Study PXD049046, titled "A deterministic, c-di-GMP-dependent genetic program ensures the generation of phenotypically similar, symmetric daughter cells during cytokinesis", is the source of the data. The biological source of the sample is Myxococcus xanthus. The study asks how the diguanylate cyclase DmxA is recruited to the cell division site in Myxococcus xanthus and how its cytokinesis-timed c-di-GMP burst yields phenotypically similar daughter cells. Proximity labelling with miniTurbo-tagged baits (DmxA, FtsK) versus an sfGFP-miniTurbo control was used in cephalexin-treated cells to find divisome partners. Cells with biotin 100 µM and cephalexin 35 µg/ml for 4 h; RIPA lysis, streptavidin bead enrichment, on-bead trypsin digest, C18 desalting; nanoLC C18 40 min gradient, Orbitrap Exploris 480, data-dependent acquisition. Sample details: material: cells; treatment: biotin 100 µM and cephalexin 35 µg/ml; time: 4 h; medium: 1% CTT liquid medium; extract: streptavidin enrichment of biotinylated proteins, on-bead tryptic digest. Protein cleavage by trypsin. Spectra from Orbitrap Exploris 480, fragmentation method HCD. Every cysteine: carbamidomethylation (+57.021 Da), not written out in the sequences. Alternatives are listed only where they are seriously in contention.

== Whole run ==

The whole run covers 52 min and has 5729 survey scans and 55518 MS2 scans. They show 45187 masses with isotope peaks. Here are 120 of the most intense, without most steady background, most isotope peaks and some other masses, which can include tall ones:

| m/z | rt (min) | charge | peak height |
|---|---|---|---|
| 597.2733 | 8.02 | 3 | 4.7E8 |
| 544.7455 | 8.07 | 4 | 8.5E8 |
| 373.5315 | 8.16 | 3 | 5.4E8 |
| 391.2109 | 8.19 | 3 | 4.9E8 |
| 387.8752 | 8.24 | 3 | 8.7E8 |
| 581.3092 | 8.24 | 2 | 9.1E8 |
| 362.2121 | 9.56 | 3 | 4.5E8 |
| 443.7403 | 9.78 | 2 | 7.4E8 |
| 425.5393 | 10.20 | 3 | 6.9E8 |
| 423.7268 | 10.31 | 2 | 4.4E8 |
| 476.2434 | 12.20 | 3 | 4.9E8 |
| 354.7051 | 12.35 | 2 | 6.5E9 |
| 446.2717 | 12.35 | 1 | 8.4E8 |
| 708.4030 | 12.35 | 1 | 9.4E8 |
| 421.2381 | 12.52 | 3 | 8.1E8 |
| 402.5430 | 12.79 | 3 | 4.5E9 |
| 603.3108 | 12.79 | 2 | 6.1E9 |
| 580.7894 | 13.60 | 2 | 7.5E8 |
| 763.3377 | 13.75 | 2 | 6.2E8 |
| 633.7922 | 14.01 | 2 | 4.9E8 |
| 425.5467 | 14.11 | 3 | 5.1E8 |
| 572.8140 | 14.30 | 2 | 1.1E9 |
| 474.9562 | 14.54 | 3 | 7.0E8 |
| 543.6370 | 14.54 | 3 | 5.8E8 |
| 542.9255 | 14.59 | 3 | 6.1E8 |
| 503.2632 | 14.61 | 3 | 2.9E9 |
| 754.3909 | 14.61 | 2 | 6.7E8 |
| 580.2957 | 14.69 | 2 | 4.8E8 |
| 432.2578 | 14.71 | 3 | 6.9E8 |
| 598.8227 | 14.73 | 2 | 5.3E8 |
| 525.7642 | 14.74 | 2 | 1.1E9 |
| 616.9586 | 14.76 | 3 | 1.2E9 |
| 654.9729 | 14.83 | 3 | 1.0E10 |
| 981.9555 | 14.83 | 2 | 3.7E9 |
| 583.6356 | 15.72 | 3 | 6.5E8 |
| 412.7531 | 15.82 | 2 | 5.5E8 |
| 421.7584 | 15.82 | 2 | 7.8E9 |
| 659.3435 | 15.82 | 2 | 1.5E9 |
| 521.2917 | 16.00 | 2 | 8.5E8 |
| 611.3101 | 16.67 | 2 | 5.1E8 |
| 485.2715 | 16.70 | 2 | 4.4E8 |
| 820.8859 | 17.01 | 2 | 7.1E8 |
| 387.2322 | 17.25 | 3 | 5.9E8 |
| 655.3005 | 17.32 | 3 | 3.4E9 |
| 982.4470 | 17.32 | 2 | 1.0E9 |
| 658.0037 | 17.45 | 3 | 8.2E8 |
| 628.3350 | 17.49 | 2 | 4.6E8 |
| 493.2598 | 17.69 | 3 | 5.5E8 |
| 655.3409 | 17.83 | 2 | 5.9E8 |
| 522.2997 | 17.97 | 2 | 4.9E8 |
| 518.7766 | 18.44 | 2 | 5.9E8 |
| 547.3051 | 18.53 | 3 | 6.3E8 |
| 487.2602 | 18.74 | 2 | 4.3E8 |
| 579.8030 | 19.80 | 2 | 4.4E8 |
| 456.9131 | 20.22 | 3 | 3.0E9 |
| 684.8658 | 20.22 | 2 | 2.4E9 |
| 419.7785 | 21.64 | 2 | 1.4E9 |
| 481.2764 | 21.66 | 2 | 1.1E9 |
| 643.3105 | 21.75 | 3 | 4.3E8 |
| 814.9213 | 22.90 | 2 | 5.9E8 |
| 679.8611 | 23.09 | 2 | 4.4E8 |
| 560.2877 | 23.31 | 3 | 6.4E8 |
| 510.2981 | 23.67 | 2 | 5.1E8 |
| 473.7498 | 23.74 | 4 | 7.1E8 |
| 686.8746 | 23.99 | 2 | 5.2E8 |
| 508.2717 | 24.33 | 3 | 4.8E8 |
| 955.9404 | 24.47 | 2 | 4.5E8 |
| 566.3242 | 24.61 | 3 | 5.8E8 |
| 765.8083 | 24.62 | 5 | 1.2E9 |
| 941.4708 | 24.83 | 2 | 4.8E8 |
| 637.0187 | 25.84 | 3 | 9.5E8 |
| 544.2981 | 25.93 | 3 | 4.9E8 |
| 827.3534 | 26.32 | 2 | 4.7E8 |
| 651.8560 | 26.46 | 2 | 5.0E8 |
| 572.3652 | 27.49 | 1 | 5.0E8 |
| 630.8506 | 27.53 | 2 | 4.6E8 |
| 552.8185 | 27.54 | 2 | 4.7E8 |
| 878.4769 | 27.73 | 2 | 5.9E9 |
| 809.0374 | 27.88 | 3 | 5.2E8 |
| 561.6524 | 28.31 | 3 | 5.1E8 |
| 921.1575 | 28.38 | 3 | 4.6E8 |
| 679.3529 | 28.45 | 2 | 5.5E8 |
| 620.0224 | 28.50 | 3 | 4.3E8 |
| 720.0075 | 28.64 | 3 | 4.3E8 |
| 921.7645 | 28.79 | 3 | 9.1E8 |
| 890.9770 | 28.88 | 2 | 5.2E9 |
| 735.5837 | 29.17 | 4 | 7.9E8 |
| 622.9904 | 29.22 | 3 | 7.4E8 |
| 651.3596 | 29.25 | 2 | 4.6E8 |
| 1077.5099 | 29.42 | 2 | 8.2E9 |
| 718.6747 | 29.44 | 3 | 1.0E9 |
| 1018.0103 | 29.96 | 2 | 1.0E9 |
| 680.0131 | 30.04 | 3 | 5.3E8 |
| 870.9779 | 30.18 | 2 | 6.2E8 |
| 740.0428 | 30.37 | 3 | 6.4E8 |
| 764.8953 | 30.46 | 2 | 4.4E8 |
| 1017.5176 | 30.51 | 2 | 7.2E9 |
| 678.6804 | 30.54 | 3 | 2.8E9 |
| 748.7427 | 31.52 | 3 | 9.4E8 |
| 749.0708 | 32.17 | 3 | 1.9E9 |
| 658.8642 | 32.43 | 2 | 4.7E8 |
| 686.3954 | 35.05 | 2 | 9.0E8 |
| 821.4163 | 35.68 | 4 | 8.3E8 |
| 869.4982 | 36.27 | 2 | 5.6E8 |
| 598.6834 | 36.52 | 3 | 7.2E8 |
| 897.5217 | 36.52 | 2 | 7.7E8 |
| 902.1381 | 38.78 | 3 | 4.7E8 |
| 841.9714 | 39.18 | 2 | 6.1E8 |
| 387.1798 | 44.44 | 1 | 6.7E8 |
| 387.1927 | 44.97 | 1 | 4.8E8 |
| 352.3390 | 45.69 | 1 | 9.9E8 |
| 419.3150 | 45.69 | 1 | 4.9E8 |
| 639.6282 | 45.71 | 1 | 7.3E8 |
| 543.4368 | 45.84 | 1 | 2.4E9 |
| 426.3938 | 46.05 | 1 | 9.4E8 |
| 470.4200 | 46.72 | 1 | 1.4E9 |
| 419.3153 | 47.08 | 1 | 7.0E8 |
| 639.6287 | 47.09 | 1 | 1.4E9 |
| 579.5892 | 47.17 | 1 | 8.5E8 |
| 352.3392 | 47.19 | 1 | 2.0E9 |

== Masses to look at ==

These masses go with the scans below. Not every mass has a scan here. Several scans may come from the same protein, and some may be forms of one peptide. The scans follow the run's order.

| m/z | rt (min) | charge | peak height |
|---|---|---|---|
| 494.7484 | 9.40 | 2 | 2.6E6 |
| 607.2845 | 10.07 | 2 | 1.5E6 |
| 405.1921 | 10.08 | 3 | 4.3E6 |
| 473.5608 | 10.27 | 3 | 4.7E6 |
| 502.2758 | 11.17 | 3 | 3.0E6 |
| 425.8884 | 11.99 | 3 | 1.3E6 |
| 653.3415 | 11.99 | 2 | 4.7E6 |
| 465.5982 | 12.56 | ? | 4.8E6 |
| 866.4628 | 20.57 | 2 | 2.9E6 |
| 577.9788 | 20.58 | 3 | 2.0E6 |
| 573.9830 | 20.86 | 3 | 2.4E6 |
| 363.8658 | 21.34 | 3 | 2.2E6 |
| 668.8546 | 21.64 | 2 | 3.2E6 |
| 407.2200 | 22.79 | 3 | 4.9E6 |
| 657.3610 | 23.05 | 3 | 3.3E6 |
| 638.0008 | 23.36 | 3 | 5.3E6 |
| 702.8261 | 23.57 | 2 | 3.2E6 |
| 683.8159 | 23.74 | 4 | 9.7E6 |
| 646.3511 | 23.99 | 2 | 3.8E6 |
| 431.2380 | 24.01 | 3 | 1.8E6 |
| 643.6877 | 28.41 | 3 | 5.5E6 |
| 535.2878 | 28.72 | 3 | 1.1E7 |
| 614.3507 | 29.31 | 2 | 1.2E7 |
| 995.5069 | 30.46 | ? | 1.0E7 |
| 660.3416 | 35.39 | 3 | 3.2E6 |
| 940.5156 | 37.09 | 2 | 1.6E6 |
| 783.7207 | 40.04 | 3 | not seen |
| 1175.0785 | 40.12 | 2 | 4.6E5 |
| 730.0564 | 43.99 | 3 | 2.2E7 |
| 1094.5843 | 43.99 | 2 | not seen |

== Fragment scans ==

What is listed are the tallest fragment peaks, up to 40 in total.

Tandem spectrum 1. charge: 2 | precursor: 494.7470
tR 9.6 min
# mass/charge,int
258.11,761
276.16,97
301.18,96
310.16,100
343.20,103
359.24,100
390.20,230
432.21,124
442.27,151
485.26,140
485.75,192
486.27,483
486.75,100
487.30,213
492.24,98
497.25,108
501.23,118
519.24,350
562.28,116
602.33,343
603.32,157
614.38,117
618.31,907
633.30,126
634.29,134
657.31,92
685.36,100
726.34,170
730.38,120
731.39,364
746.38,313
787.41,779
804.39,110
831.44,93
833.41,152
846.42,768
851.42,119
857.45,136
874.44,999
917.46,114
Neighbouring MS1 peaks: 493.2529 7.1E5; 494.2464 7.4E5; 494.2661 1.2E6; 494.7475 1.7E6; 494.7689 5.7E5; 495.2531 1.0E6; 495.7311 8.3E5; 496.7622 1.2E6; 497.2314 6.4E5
Candidate peptides: {"AADIVENEK": "highly likely, 90%"}
Annotated peaks: 276.16 is y2 +EK, 390.20 is y3 +N, 519.24 is y4 +E, 618.31 is y5 +V, 731.39 is y6 +I, 846.42 is y7 +D, 917.46 is y8 +A, 258.11 is b3 +AAD, 501.23 is y4-H2O
Probable second peptide in the scan: ISGQDQALR [z=2] - 359.24 is y3, 487.30 is y4, 602.33 is y5, 730.38 is y6, 787.41 is y7, 874.44 is y8

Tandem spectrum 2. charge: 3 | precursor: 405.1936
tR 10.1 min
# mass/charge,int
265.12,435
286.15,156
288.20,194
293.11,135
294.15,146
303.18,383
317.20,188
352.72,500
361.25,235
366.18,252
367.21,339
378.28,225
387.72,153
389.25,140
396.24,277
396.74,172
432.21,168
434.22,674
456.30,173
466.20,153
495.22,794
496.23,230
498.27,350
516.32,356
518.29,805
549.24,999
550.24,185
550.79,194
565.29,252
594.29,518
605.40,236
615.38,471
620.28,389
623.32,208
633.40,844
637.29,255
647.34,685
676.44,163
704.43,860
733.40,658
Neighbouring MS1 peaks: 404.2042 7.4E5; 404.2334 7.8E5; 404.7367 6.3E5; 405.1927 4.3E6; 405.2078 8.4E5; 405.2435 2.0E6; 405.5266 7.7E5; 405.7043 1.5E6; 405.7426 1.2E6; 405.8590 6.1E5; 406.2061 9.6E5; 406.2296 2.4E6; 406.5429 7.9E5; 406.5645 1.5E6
Candidate peptides: {"VHEEVADMQR": "almost certain, 99%"}
Annotated peaks: 303.18 is y2 +QR, 434.22 is y3 +M, 549.24 is y4 +D, 620.28 is y5 +A, 366.18 is b3 +VHE, 495.22 is b4 +E, 594.29 is b5 +V, 286.15 is y2-NH3

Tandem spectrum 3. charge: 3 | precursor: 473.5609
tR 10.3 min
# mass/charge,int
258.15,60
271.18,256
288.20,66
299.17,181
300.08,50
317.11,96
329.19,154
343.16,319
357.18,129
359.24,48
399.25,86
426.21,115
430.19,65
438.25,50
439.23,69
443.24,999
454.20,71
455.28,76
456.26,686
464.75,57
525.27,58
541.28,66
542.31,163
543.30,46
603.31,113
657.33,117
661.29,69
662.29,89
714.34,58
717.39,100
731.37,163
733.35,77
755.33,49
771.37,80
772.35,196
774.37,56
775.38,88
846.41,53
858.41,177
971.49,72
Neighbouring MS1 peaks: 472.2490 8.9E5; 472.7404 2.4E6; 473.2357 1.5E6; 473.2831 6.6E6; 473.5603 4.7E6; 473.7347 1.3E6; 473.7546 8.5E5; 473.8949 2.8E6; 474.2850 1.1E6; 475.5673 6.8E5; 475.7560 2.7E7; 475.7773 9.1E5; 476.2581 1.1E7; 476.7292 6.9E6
Candidate peptides: {"GEAPSSRMAEVER": "less likely, 35%", "GEAPASRM[Oxidation]AEVER": "less likely, 10%"}
More than one peptide fits the precursor and some of the fragments.
Annotated peaks, taking the likeliest candidate: 603.31 is y5, 343.16 is b7^2

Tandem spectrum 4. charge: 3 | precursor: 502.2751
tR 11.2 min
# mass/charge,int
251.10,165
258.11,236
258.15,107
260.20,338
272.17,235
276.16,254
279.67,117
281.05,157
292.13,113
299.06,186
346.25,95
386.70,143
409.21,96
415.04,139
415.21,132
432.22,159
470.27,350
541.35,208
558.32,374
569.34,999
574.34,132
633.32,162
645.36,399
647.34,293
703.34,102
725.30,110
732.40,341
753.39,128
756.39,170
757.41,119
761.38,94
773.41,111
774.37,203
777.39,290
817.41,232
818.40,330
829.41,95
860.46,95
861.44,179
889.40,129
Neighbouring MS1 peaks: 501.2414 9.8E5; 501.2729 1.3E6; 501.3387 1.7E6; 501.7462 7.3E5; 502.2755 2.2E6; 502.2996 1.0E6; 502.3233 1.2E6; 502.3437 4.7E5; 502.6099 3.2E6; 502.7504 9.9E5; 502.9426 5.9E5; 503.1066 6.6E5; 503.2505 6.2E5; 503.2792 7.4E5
Candidate peptides: {"RIEAVYQSPDKAK": "almost certain, 99%"}
Annotated peaks: 346.25 is y3 +KAK, 558.32 is y5 +PD, 279.67 is y5^2, 645.36 is y6 +S, 773.41 is y7 +Q, 470.27 is b4, 569.34 is b5 +V, 732.40 is b6 +Y, 860.46 is b7 +Q, 756.39 is y7-NH3, 541.35 is a5

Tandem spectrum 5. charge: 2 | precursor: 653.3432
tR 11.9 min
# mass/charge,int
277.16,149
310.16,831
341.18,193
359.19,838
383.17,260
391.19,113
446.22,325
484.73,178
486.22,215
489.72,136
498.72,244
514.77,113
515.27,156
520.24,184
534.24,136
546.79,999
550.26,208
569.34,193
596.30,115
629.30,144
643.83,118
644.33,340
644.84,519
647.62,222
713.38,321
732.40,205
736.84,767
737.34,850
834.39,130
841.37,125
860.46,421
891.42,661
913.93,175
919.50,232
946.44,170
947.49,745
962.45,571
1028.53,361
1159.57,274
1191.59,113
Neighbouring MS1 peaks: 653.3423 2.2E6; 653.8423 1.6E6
Compared with scan 4, this peptide measures about 199.13 Da lighter. Recurring here: scan 4's b5, b6 and b7. Moved by the same mass: scan 4's y5 to 359.19 (y3 here), y6 to 446.22 (y4 here).
Candidate peptides: {"RIEAVYQSPDK": "almost certain, 99%"}
Annotated peaks: 359.19 is y3 +PDK, 446.22 is y4 +S, 737.34 is y6 +YQ, 569.34 is b5, 732.40 is b6 +Y, 860.46 is b7 +Q, 947.49 is b8 +S, 1159.57 is b10 +PD, 341.18 is y3-H2O, 919.50 is a8, 644.33 is prec-H2O^2, 644.84 is prec-NH3^2

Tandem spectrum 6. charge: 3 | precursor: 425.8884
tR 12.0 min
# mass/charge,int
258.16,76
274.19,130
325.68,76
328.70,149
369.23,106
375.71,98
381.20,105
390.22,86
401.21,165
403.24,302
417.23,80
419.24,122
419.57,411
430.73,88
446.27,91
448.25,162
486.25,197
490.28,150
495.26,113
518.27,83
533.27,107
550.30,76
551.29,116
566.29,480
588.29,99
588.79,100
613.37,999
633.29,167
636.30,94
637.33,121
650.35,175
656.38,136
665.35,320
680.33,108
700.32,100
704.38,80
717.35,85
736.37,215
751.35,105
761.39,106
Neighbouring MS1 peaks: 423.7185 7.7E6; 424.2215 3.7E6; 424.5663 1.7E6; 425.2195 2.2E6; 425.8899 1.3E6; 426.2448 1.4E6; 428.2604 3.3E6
Candidate peptides: {"VWEVKDQASGR picked at isotope +1": "almost certain, 99%"}
Annotated peaks: 390.22 is y4, 518.27 is y5 +Q, 633.29 is y6 +D, 761.39 is y7 +K, 381.20 is y7^2, 430.73 is y8^2 +V, 495.26 is y9^2 +E, 588.29 is y10^2 +W, 486.25 is y9-H2O^2, 258.16 is a2, 588.79 is y10^2 isotope

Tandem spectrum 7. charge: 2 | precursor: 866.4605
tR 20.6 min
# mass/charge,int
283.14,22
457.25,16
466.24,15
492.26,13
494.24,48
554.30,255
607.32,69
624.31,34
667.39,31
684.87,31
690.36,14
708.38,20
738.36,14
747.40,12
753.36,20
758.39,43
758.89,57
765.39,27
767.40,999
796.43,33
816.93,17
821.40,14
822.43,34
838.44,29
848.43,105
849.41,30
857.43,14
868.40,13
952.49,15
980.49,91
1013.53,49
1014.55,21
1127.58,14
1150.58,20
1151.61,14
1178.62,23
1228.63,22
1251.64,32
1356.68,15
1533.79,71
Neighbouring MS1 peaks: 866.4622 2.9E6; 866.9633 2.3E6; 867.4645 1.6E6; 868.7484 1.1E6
Candidate peptides: {"VVPGQTK[Biotin]EIPGPQR": "highly likely, 90%"}
Annotated peaks: 457.25 is y4, 554.30 is y5 +P, 667.39 is y6 +I, 796.43 is y7 +E, 1251.64 is y9 +TK[Biotin], 690.36 is y10^2 +Q, 1533.79 is y12 +PG, 767.40 is y12^2, 816.93 is y13^2 +V, 1178.62 is b9, 758.39 is y12-H2O^2, 758.89 is y12-NH3^2, 283.14 is internal-PGQ, 738.36 is internal-PGQTK[Biotin]

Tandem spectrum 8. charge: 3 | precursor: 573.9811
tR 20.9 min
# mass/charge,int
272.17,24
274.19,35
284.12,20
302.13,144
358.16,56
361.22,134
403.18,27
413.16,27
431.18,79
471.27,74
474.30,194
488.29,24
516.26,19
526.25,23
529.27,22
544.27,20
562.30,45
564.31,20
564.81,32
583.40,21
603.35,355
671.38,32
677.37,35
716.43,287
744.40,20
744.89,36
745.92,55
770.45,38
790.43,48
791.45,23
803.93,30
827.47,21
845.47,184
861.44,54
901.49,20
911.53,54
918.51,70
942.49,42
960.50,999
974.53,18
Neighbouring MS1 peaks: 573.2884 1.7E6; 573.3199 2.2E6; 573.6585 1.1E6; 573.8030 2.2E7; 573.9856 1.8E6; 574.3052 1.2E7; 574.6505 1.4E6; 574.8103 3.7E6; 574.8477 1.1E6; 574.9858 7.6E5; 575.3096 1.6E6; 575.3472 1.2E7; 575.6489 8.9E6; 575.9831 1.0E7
Candidate peptides: {"LTQQGWHVVTVPAGAR": "highly likely, 90%"}
Annotated peaks: 471.27 is y5, 671.38 is y7 +TV, 770.45 is y8 +V, 803.93 is y15^2, 744.40 is y14-H2O^2, 744.89 is y14-NH3^2
Probable second peptide in the scan: SVDELELSVR [z=2] - 274.19 is y2, 302.13 is b3, 361.22 is y3, 431.18 is b4, 474.30 is y4, 544.27 is b5, 603.35 is y5, 716.43 is y6, 845.47 is y7, 960.50 is y8

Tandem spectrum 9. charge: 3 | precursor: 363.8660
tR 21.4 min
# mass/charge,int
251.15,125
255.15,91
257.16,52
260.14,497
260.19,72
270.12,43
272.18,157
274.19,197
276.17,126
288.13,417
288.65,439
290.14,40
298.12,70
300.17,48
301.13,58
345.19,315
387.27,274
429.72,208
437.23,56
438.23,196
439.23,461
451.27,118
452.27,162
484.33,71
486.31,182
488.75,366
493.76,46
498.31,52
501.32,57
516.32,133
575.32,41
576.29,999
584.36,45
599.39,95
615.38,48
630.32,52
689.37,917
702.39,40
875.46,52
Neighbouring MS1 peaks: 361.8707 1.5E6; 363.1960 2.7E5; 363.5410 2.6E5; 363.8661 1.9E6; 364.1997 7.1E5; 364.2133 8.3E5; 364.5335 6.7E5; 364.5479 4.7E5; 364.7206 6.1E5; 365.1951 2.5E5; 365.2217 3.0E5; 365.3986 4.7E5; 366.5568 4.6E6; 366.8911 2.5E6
Candidate peptides: {"LTWLHYTR": "almost certain, 99%"}
Annotated peaks: 276.17 is y2 +TR, 439.23 is y3 +Y, 576.29 is y4 +H, 288.65 is y4^2, 689.37 is y5 +L, 345.19 is y5^2, 875.46 is y6 +W, 438.23 is y6^2, 488.75 is y7^2 +T, 429.72 is y6-NH3^2, 251.15 is internal-LH, 260.14 is internal-TW-CO, 270.12 is internal-TW-H2O, 272.18 is internal-WL-CO, 288.13 is internal-TW, 300.17 is internal-WL, 301.13 is internal-HY, 437.23 is internal-WLH

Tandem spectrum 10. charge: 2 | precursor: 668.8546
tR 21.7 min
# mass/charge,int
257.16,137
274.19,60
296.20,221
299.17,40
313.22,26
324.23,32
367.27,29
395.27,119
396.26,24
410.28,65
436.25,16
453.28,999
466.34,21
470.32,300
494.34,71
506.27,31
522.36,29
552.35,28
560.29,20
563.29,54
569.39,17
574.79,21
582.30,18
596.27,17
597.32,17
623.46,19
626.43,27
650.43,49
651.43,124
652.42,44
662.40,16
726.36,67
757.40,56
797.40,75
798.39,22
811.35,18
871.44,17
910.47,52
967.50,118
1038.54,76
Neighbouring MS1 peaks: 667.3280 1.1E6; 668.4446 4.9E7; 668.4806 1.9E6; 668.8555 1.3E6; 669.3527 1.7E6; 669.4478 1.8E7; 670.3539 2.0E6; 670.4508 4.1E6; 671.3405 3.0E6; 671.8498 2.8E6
Candidate peptides: {"LGQAGLAYGPSFR": "almost certain, 99%"}
Annotated peaks: 506.27 is y4, 563.29 is y5 +G, 726.36 is y6 +Y, 797.40 is y7 +A, 910.47 is y8 +L, 967.50 is y9 +G, 1038.54 is y10 +A, 299.17 is b3 +LGQ, 574.79 is y11-H2O^2, 757.40 is b8-NH3

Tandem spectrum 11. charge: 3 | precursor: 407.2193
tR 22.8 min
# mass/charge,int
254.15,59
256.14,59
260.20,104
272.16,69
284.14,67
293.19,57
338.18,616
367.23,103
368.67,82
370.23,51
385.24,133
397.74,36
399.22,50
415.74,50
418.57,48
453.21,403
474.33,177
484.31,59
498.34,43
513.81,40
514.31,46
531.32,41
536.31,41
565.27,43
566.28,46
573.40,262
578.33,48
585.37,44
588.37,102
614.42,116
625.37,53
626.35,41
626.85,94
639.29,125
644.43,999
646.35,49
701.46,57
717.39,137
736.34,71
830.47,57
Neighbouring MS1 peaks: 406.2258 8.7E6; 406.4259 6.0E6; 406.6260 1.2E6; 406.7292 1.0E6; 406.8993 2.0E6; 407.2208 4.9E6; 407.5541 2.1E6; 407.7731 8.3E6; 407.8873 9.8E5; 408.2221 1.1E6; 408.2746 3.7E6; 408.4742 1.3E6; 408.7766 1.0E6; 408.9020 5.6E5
Candidate peptides: {"LKIEPWDYR": "almost certain, 99%"}
Annotated peaks: 338.18 is y2 +YR, 453.21 is y3 +D, 639.29 is y4 +W, 736.34 is y5 +P, 368.67 is y5^2, 484.31 is b4

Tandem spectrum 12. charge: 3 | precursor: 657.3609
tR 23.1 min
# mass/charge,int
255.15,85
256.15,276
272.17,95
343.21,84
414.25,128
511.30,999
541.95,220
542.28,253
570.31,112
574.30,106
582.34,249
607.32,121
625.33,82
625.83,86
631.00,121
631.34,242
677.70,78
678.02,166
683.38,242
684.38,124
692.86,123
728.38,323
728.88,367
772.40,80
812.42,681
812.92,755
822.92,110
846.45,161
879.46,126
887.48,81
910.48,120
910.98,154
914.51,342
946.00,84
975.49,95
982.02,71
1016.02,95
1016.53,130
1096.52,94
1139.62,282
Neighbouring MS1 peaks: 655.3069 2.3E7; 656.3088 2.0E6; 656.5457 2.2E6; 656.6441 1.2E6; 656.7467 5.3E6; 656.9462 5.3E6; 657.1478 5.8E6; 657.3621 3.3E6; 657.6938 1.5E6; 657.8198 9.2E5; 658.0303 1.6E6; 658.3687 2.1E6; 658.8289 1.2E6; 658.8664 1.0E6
Candidate peptides: {"VIITFEQPQPGLSEAGKR": "highly likely, 90%"}
Annotated peaks: 914.51 is y9, 1139.62 is y11 +PQ, 570.31 is y11^2, 772.40 is y14^2 +FEQ, 822.92 is y15^2 +T, 879.46 is y16^2 +I, 343.21 is y3-NH3, 414.25 is y4-NH3, 625.83 is y12-NH3^2
Probable second peptide in the scan: RGQGPETTIVHHAAPAPVAASVGVEYTAPAAPR [z=5] - 272.17 is y2, 511.30 is y5, 582.34 is y6, 683.38 is y7, 846.45 is y8, 975.49 is y9

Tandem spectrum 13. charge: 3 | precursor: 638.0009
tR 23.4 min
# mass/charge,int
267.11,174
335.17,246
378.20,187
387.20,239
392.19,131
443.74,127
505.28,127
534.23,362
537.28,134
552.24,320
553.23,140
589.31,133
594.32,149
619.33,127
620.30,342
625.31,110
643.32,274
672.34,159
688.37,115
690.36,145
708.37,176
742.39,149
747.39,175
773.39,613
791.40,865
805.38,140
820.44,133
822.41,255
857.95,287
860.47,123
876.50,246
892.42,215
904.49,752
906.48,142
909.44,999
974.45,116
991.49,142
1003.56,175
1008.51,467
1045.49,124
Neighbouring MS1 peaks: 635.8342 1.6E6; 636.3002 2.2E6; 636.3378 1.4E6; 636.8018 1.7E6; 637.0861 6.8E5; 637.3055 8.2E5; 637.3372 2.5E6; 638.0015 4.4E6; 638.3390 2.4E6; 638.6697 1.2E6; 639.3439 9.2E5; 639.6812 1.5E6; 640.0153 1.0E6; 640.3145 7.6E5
Candidate peptides: {"FRGEVTTIVSNNSNFVK": "almost certain, 99%"}
Annotated peaks: 594.32 is y5, 708.37 is y6 +N, 822.41 is y7 +N, 909.44 is y8 +S, 1008.51 is y9 +V, 589.31 is b5, 690.36 is b6 +T, 791.40 is b7 +T, 904.49 is b8 +I, 1003.56 is b9 +V, 805.38 is y7-NH3, 892.42 is y8-NH3, 991.49 is y9-NH3, 672.34 is b6-H2O, 773.39 is b7-H2O, 387.20 is b7-H2O^2, 443.74 is b8-H2O^2, 537.28 is b10-NH3^2, 876.50 is a8

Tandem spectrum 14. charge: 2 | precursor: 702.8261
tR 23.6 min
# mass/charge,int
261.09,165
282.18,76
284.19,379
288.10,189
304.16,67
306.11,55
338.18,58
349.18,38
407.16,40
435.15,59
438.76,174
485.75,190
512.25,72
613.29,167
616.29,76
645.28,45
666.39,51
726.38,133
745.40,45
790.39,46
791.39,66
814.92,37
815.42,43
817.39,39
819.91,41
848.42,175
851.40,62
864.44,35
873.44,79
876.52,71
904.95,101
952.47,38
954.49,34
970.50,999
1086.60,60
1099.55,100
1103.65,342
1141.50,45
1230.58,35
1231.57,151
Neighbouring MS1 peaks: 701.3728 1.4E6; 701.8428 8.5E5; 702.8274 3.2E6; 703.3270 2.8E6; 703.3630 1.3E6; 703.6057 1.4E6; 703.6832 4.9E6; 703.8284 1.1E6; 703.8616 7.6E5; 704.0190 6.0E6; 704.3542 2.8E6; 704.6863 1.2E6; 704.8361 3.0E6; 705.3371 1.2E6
Candidate peptides: {"SSMEPFLTYSSR": "almost certain, 99%"}
Annotated peaks: 349.18 is y3 +SSR, 512.25 is y4 +Y, 613.29 is y5 +T, 726.38 is y6 +L, 873.44 is y7 +F, 970.50 is y8 +P, 485.75 is y8^2, 1099.55 is y9 +E, 1230.58 is y10 +M, 306.11 is b3 +SSM, 435.15 is b4 +E, 288.10 is b3-H2O, 407.16 is a4, 261.09 is internal-ME

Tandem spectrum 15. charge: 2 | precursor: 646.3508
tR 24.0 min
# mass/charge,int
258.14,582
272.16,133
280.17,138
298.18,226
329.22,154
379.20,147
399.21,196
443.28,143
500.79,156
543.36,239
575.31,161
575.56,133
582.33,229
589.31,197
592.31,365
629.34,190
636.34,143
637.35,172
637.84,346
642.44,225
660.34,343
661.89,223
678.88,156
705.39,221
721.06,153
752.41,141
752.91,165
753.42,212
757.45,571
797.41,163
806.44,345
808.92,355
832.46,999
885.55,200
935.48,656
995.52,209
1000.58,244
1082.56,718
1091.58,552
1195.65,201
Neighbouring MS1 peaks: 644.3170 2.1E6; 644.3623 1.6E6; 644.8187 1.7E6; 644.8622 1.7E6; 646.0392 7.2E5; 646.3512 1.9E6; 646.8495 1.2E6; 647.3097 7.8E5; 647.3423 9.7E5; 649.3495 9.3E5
Candidate peptides: {"GAYDKDVAALLR": "almost certain, 99%"}
Annotated peaks: 543.36 is y5, 642.44 is y6 +V, 757.45 is y7 +D, 885.55 is y8 +K, 443.28 is y8^2, 1000.58 is y9 +D, 500.79 is y9^2, 582.33 is y10^2 +Y, 637.35 is prec-H2O^2, 637.84 is prec-NH3^2

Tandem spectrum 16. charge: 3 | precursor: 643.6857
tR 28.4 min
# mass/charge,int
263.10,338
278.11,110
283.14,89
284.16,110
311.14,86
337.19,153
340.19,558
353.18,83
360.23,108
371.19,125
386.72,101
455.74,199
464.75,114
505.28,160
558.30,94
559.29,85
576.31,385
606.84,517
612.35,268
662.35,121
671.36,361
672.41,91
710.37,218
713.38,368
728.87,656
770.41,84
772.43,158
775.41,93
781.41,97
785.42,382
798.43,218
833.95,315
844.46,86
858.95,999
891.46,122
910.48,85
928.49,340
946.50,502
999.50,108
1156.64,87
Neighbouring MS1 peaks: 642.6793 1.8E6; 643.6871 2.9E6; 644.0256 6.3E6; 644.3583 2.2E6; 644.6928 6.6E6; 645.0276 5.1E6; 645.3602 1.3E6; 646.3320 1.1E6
Candidate peptides: {"LVFLDEPTAGVDVELRR": "highly likely, 90%"}
Annotated peaks: 672.41 is y5, 606.84 is y11^2, 671.36 is y12^2 +E, 728.87 is y13^2 +D, 785.42 is y14^2 +L, 858.95 is y15^2 +F, 360.23 is b3 +LVF, 770.41 is y6-NH3, 662.35 is y12-H2O^2, 371.19 is internal-GVDV

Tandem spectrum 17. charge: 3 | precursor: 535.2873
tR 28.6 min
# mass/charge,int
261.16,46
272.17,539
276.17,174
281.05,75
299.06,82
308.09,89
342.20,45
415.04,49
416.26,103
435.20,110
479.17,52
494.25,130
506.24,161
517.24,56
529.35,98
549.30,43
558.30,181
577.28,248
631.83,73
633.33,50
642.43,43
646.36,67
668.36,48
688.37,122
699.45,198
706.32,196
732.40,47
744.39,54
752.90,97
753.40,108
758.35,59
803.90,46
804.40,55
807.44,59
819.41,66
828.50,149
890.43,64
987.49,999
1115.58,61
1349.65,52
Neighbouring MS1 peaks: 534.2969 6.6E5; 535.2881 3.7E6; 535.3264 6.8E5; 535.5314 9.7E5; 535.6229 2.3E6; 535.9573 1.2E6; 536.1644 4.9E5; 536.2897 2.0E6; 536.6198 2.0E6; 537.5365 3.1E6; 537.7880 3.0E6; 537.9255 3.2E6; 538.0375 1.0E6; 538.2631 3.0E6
Candidate peptides: {"VELFKPALEAAMER": "almost certain, 99%"}
Annotated peaks: 435.20 is y3 +MER, 506.24 is y4 +A, 577.28 is y5 +A, 706.32 is y6 +E, 819.41 is y7 +L, 890.43 is y8 +A, 987.49 is y9 +P, 494.25 is y9^2, 1115.58 is y10 +K, 558.30 is y10^2, 631.83 is y11^2 +F, 688.37 is y12^2 +L, 752.90 is y13^2 +E, 342.20 is b3 +VEL, 549.30 is y10-H2O^2, 744.39 is y13-NH3^2, 261.16 is internal-LF, 276.17 is internal-FK, 753.40 is y13^2 isotope
Probable second peptide in the scan: AAVEGLLGALR [z=2] - 416.26 is y4, 529.35 is y5, 642.43 is y6, 699.45 is y7, 828.50 is y8

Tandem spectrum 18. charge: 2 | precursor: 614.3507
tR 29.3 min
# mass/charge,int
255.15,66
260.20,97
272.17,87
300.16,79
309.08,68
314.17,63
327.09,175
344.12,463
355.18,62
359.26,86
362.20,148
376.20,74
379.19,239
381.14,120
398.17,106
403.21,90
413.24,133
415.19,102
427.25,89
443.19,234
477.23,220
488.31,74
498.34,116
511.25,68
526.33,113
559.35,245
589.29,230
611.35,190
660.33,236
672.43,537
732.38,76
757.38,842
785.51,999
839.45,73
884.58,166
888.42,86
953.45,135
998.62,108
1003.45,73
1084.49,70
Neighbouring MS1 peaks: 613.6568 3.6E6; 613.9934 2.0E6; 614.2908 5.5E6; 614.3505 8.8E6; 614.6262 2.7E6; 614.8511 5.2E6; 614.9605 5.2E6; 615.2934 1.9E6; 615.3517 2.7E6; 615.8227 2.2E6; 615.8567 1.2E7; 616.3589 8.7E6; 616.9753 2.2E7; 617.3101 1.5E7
Candidate peptides: {"DNNVIIAEVLK": "almost certain, 99%"}
Annotated peaks: 260.20 is y2 +LK, 359.26 is y3 +V, 488.31 is y4 +E, 559.35 is y5 +A, 672.43 is y6 +I, 785.51 is y7 +I, 884.58 is y8 +V, 998.62 is y9 +N, 344.12 is b3 +DNN, 443.19 is b4 +V, 327.09 is b3-NH3, 415.19 is a4, 300.16 is internal-AEV, 314.17 is internal-IAE, 413.24 is internal-IAEV, 427.25 is internal-IIAE
Probable second peptide in the scan: HKVEAWSDMPAWMPR [z=3] - 272.17 is y2, 403.21 is y3, 589.29 is y4, 660.33 is y5, 757.38 is y6, 888.42 is y7, 953.45 is b8, 1003.45 is y8, 1084.49 is b9

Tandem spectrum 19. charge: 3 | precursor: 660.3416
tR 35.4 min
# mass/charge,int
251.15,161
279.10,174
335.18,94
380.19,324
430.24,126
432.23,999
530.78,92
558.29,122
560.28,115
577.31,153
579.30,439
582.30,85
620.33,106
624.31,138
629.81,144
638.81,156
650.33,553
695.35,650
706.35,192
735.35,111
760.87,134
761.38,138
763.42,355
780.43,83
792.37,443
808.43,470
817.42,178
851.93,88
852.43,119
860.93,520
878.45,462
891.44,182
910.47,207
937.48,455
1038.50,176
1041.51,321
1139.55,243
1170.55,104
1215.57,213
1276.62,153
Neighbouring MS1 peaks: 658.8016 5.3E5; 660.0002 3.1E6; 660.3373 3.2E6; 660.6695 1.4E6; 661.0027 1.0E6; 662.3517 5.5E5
Candidate peptides: {"GTVSLMLHTFVGDSEASVK picked at isotope +1": "highly likely, 90%"}
Annotated peaks: 620.33 is y6, 735.35 is y7 +D, 792.37 is y8 +G, 891.44 is y9 +V, 1038.50 is y10 +F, 1139.55 is y11 +T, 1276.62 is y12 +H, 638.81 is y12^2, 695.35 is y13^2 +L, 760.87 is y14^2 +M, 817.42 is y15^2 +L, 860.93 is y16^2 +S, 910.47 is y17^2 +V, 629.81 is y12-H2O^2, 851.93 is y16-H2O^2, 852.43 is y16-NH3^2, 761.38 is y14^2 isotope
Probable second peptide in the scan: IHEPFALEYDLAFPGMK [z=3] - 251.15 is b2, 335.18 is y3, 380.19 is b3, 432.23 is y4, 579.30 is y5, 624.31 is b5, 650.33 is y6, 763.42 is y7, 808.43 is b7, 878.45 is y8, 937.48 is b8, 1041.51 is y9, 1170.55 is y10, 1215.57 is b10

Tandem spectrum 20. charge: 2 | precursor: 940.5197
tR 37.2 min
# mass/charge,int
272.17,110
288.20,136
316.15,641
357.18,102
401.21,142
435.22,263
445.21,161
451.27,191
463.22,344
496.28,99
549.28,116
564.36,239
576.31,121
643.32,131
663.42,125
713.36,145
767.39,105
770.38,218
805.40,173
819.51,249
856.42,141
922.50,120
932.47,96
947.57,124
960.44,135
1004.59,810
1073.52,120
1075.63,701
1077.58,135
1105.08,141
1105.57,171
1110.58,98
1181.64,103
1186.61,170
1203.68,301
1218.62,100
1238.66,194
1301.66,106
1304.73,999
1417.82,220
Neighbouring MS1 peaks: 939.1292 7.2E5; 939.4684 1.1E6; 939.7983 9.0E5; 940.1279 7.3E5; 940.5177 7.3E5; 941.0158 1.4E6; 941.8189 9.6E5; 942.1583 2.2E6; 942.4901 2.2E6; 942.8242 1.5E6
Candidate peptides: {"SLDFITQAGQGVVLYLR": "almost certain, 99%"}
Annotated peaks: 288.20 is y2 +LR, 451.27 is y3 +Y, 564.36 is y4 +L, 663.42 is y5 +V, 819.51 is y7 +GV, 947.57 is y8 +Q, 1004.59 is y9 +G, 1075.63 is y10 +A, 1203.68 is y11 +Q, 1304.73 is y12 +T, 1417.82 is y13 +I, 316.15 is b3 +SLD, 463.22 is b4 +F, 576.31 is b5 +I, 445.21 is b4-H2O, 435.22 is a4

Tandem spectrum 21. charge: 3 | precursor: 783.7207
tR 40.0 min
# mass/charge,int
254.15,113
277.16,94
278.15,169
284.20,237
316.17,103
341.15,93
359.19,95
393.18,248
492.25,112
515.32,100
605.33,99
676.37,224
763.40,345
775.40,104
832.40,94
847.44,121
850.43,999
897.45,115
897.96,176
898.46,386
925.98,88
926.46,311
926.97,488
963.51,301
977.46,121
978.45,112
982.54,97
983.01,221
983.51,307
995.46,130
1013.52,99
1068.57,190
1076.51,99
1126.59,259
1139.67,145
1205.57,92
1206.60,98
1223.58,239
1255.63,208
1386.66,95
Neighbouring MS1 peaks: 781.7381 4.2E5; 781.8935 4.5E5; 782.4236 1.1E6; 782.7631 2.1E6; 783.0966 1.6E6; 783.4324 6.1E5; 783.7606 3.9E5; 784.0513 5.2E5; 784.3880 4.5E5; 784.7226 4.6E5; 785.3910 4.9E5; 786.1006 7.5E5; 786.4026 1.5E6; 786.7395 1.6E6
Candidate peptides: {"AATFNQGFGTVEYLSSALVDMK": "almost certain, 99%"}
Annotated peaks: 278.15 is y2 +MK, 393.18 is y3 +D, 492.25 is y4 +V, 605.33 is y5 +L, 676.37 is y6 +A, 763.40 is y7 +S, 850.43 is y8 +S, 963.51 is y9 +L, 1126.59 is y10 +Y, 1255.63 is y11 +E, 995.46 is b10, 1223.58 is b12 +VE, 1386.66 is b13 +Y, 977.46 is b10-H2O, 978.45 is b10-NH3, 1076.51 is b11-H2O, 1205.57 is b12-H2O, 277.16 is internal-YL, 284.20 is internal-ALV, 359.19 is internal-LSSA

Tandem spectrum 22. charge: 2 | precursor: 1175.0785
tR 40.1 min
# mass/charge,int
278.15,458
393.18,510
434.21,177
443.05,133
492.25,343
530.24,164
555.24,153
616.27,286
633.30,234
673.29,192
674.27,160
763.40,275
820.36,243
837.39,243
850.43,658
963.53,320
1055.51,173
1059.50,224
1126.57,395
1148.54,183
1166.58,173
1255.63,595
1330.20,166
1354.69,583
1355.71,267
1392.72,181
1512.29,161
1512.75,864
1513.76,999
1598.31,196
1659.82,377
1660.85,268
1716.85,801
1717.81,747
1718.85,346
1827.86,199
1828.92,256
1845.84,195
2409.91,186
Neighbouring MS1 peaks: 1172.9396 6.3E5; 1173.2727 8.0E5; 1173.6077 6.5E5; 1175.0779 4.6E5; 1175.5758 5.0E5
Same neutral mass as scan 21, at another charge and at about the same time. Recurring here: that scan's y2, y3, y4, y7, y8, y9, y10 and y11.
Candidate peptides: {"AATFNQGFGTVEYLSSALVDMK": "almost certain, 99%"}
Annotated peaks: 278.15 is y2 +MK, 393.18 is y3 +D, 492.25 is y4 +V, 763.40 is y7 +SAL, 850.43 is y8 +S, 963.53 is y9 +L, 1126.57 is y10 +Y, 1255.63 is y11 +E, 1354.69 is y12 +V, 1512.75 is y14 +GT, 1659.82 is y15 +F, 1716.85 is y16 +G, 633.30 is b6, 837.39 is b8 +GF, 1827.86 is y17-NH3, 616.27 is b6-NH3, 673.29 is b7-NH3, 820.36 is b8-NH3, 1166.58 is prec-NH3^2, 434.21 is internal-ATFN

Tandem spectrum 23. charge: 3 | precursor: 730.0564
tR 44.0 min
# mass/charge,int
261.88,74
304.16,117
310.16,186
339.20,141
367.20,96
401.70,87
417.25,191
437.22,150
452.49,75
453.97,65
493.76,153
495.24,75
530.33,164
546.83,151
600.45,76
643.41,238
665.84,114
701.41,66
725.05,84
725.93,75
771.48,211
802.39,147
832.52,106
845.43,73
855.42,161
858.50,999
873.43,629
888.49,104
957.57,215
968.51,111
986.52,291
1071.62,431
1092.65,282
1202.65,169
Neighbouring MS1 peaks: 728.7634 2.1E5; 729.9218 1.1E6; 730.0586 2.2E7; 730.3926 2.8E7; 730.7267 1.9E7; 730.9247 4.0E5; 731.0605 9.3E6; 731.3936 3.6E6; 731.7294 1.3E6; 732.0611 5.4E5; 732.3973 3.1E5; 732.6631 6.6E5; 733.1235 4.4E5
Candidate peptides: {"ASK[Biotin]AFAAIMNVSQLLLER": "highly likely, 85%"}
Annotated peaks: 304.16 is y2 +ER, 417.25 is y3 +L, 530.33 is y4 +L, 643.41 is y5 +L, 771.48 is y6 +Q, 858.50 is y7 +S, 957.57 is y8 +V, 1071.62 is y9 +N, 1202.65 is y10 +M, 802.39 is b6, 401.70 is b6^2, 873.43 is b7 +A, 437.22 is b7^2, 986.52 is b8 +I, 493.76 is b8^2, 665.84 is b11^2 +MNV, 495.24 is b3-H2O, 855.42 is b7-H2O, 968.51 is b8-H2O, 845.43 is a7

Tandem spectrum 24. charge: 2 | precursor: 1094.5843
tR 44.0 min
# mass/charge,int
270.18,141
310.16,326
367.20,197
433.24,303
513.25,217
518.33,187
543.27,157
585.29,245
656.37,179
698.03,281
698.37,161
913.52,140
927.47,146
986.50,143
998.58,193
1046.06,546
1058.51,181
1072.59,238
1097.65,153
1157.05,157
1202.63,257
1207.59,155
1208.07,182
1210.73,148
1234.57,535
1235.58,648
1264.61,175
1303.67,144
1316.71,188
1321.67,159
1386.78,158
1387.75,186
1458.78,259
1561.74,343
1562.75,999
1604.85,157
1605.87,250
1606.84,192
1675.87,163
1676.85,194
Candidate peptides: none found

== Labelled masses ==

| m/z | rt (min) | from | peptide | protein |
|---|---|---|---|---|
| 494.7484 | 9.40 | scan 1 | AADIVENEK | panD |
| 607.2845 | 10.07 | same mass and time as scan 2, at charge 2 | VHEEVADMQR | M3 family metallopeptidase (A0A7Y4IFP8) |
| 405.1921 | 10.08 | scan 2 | VHEEVADMQR | M3 family metallopeptidase (A0A7Y4IFP8) |
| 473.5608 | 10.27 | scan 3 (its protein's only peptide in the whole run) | GEAPSSRMAEVER (only a guess) | Uncharacterized protein (Q1DAX0), if the peptide is right (rests on one peptide) |
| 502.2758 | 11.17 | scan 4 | RIEAVYQSPDKAK | M3 family metallopeptidase (A0A7Y4IFP8) |
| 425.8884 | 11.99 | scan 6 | VWEVKDQASGR picked at isotope +1 | M3 family metallopeptidase (A0A7Y4IFP8) |
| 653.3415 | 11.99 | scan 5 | RIEAVYQSPDK | M3 family metallopeptidase (A0A7Y4IFP8) |
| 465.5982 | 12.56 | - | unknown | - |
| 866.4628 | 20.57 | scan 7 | VVPGQTK[Biotin]EIPGPQR | panD |
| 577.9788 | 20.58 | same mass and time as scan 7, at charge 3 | VVPGQTK[Biotin]EIPGPQR | panD |
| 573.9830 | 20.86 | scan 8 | LTQQGWHVVTVPAGAR | Polyketide synthase (Q1D4F6) |
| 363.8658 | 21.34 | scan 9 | LTWLHYTR | M3 family metallopeptidase (A0A7Y4IFP8) |
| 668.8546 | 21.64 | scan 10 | LGQAGLAYGPSFR | Polyketide synthase (Q1D4F6) |
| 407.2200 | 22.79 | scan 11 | LKIEPWDYR | M3 family metallopeptidase (A0A7Y4IFP8) |
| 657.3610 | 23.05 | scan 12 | VIITFEQPQPGLSEAGKR | Multidrug ABC transporter ATP-binding protein (A0AAE6FVC7) |
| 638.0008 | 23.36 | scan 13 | FRGEVTTIVSNNSNFVK | M3 family metallopeptidase (A0A7Y4IFP8) |
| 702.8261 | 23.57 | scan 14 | SSMEPFLTYSSR | M3 family metallopeptidase (A0A7Y4IFP8) |
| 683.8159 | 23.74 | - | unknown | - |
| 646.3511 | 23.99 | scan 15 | GAYDKDVAALLR | M3 family metallopeptidase (A0A7Y4IFP8) |
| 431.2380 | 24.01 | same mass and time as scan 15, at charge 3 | GAYDKDVAALLR | M3 family metallopeptidase (A0A7Y4IFP8) |
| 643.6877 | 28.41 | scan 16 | LVFLDEPTAGVDVELRR | Multidrug ABC transporter ATP-binding protein (A0AAE6FVC7) |
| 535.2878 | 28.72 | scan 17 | VELFKPALEAAMER | M3 family metallopeptidase (A0A7Y4IFP8) |
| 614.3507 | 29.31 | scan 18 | DNNVIIAEVLK | M3 family metallopeptidase (A0A7Y4IFP8) |
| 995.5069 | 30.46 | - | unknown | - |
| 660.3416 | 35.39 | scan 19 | GTVSLMLHTFVGDSEASVK picked at isotope +1 | - |
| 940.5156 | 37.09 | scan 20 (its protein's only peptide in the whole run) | SLDFITQAGQGVVLYLR | ribA (rests on one peptide) |
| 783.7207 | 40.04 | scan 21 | AATFNQGFGTVEYLSSALVDMK | M3 family metallopeptidase (A0A7Y4IFP8) |
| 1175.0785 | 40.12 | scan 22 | AATFNQGFGTVEYLSSALVDMK | M3 family metallopeptidase (A0A7Y4IFP8) |
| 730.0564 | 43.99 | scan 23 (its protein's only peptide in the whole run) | ASK[Biotin]AFAAIMNVSQLLLER | GAF domain-containing protein (A0A7Y4ILZ2) (rests on one peptide) |
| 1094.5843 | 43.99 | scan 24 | unknown | - |

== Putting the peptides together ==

- Scans 1 and 7: 2 peptides of Aspartate 1-decarboxylase (panD, Q1CXC6). These scans cover residues 35-43 and 114-127 of its 130 residues.
- Scans 2, 4, 5, 6, 9, 11, 13, 14, 15, 17, 18, 21 and 22: 12 peptides of M3 family metallopeptidase (HNV28_08790, A0A7Y4IFP8). These scans cover residues 69-82, 159-171, 179-186, 268-279, 301-311, 356-365, 374-382, 440-450, 480-496, 584-605 and 677-688 of its 737 residues.
- Scans 8 and 10: 2 peptides of Polyketide synthase (MXAN_4292, Q1D4F6). These scans cover residues 1088-1100 and 1275-1290 of its 1843 residues.
- Scans 12 and 16: 2 peptides of Multidrug ABC transporter ATP-binding protein (BHS09_02815, A0AAE6FVC7). These scans cover residues 155-171 and 230-247 of its 310 residues.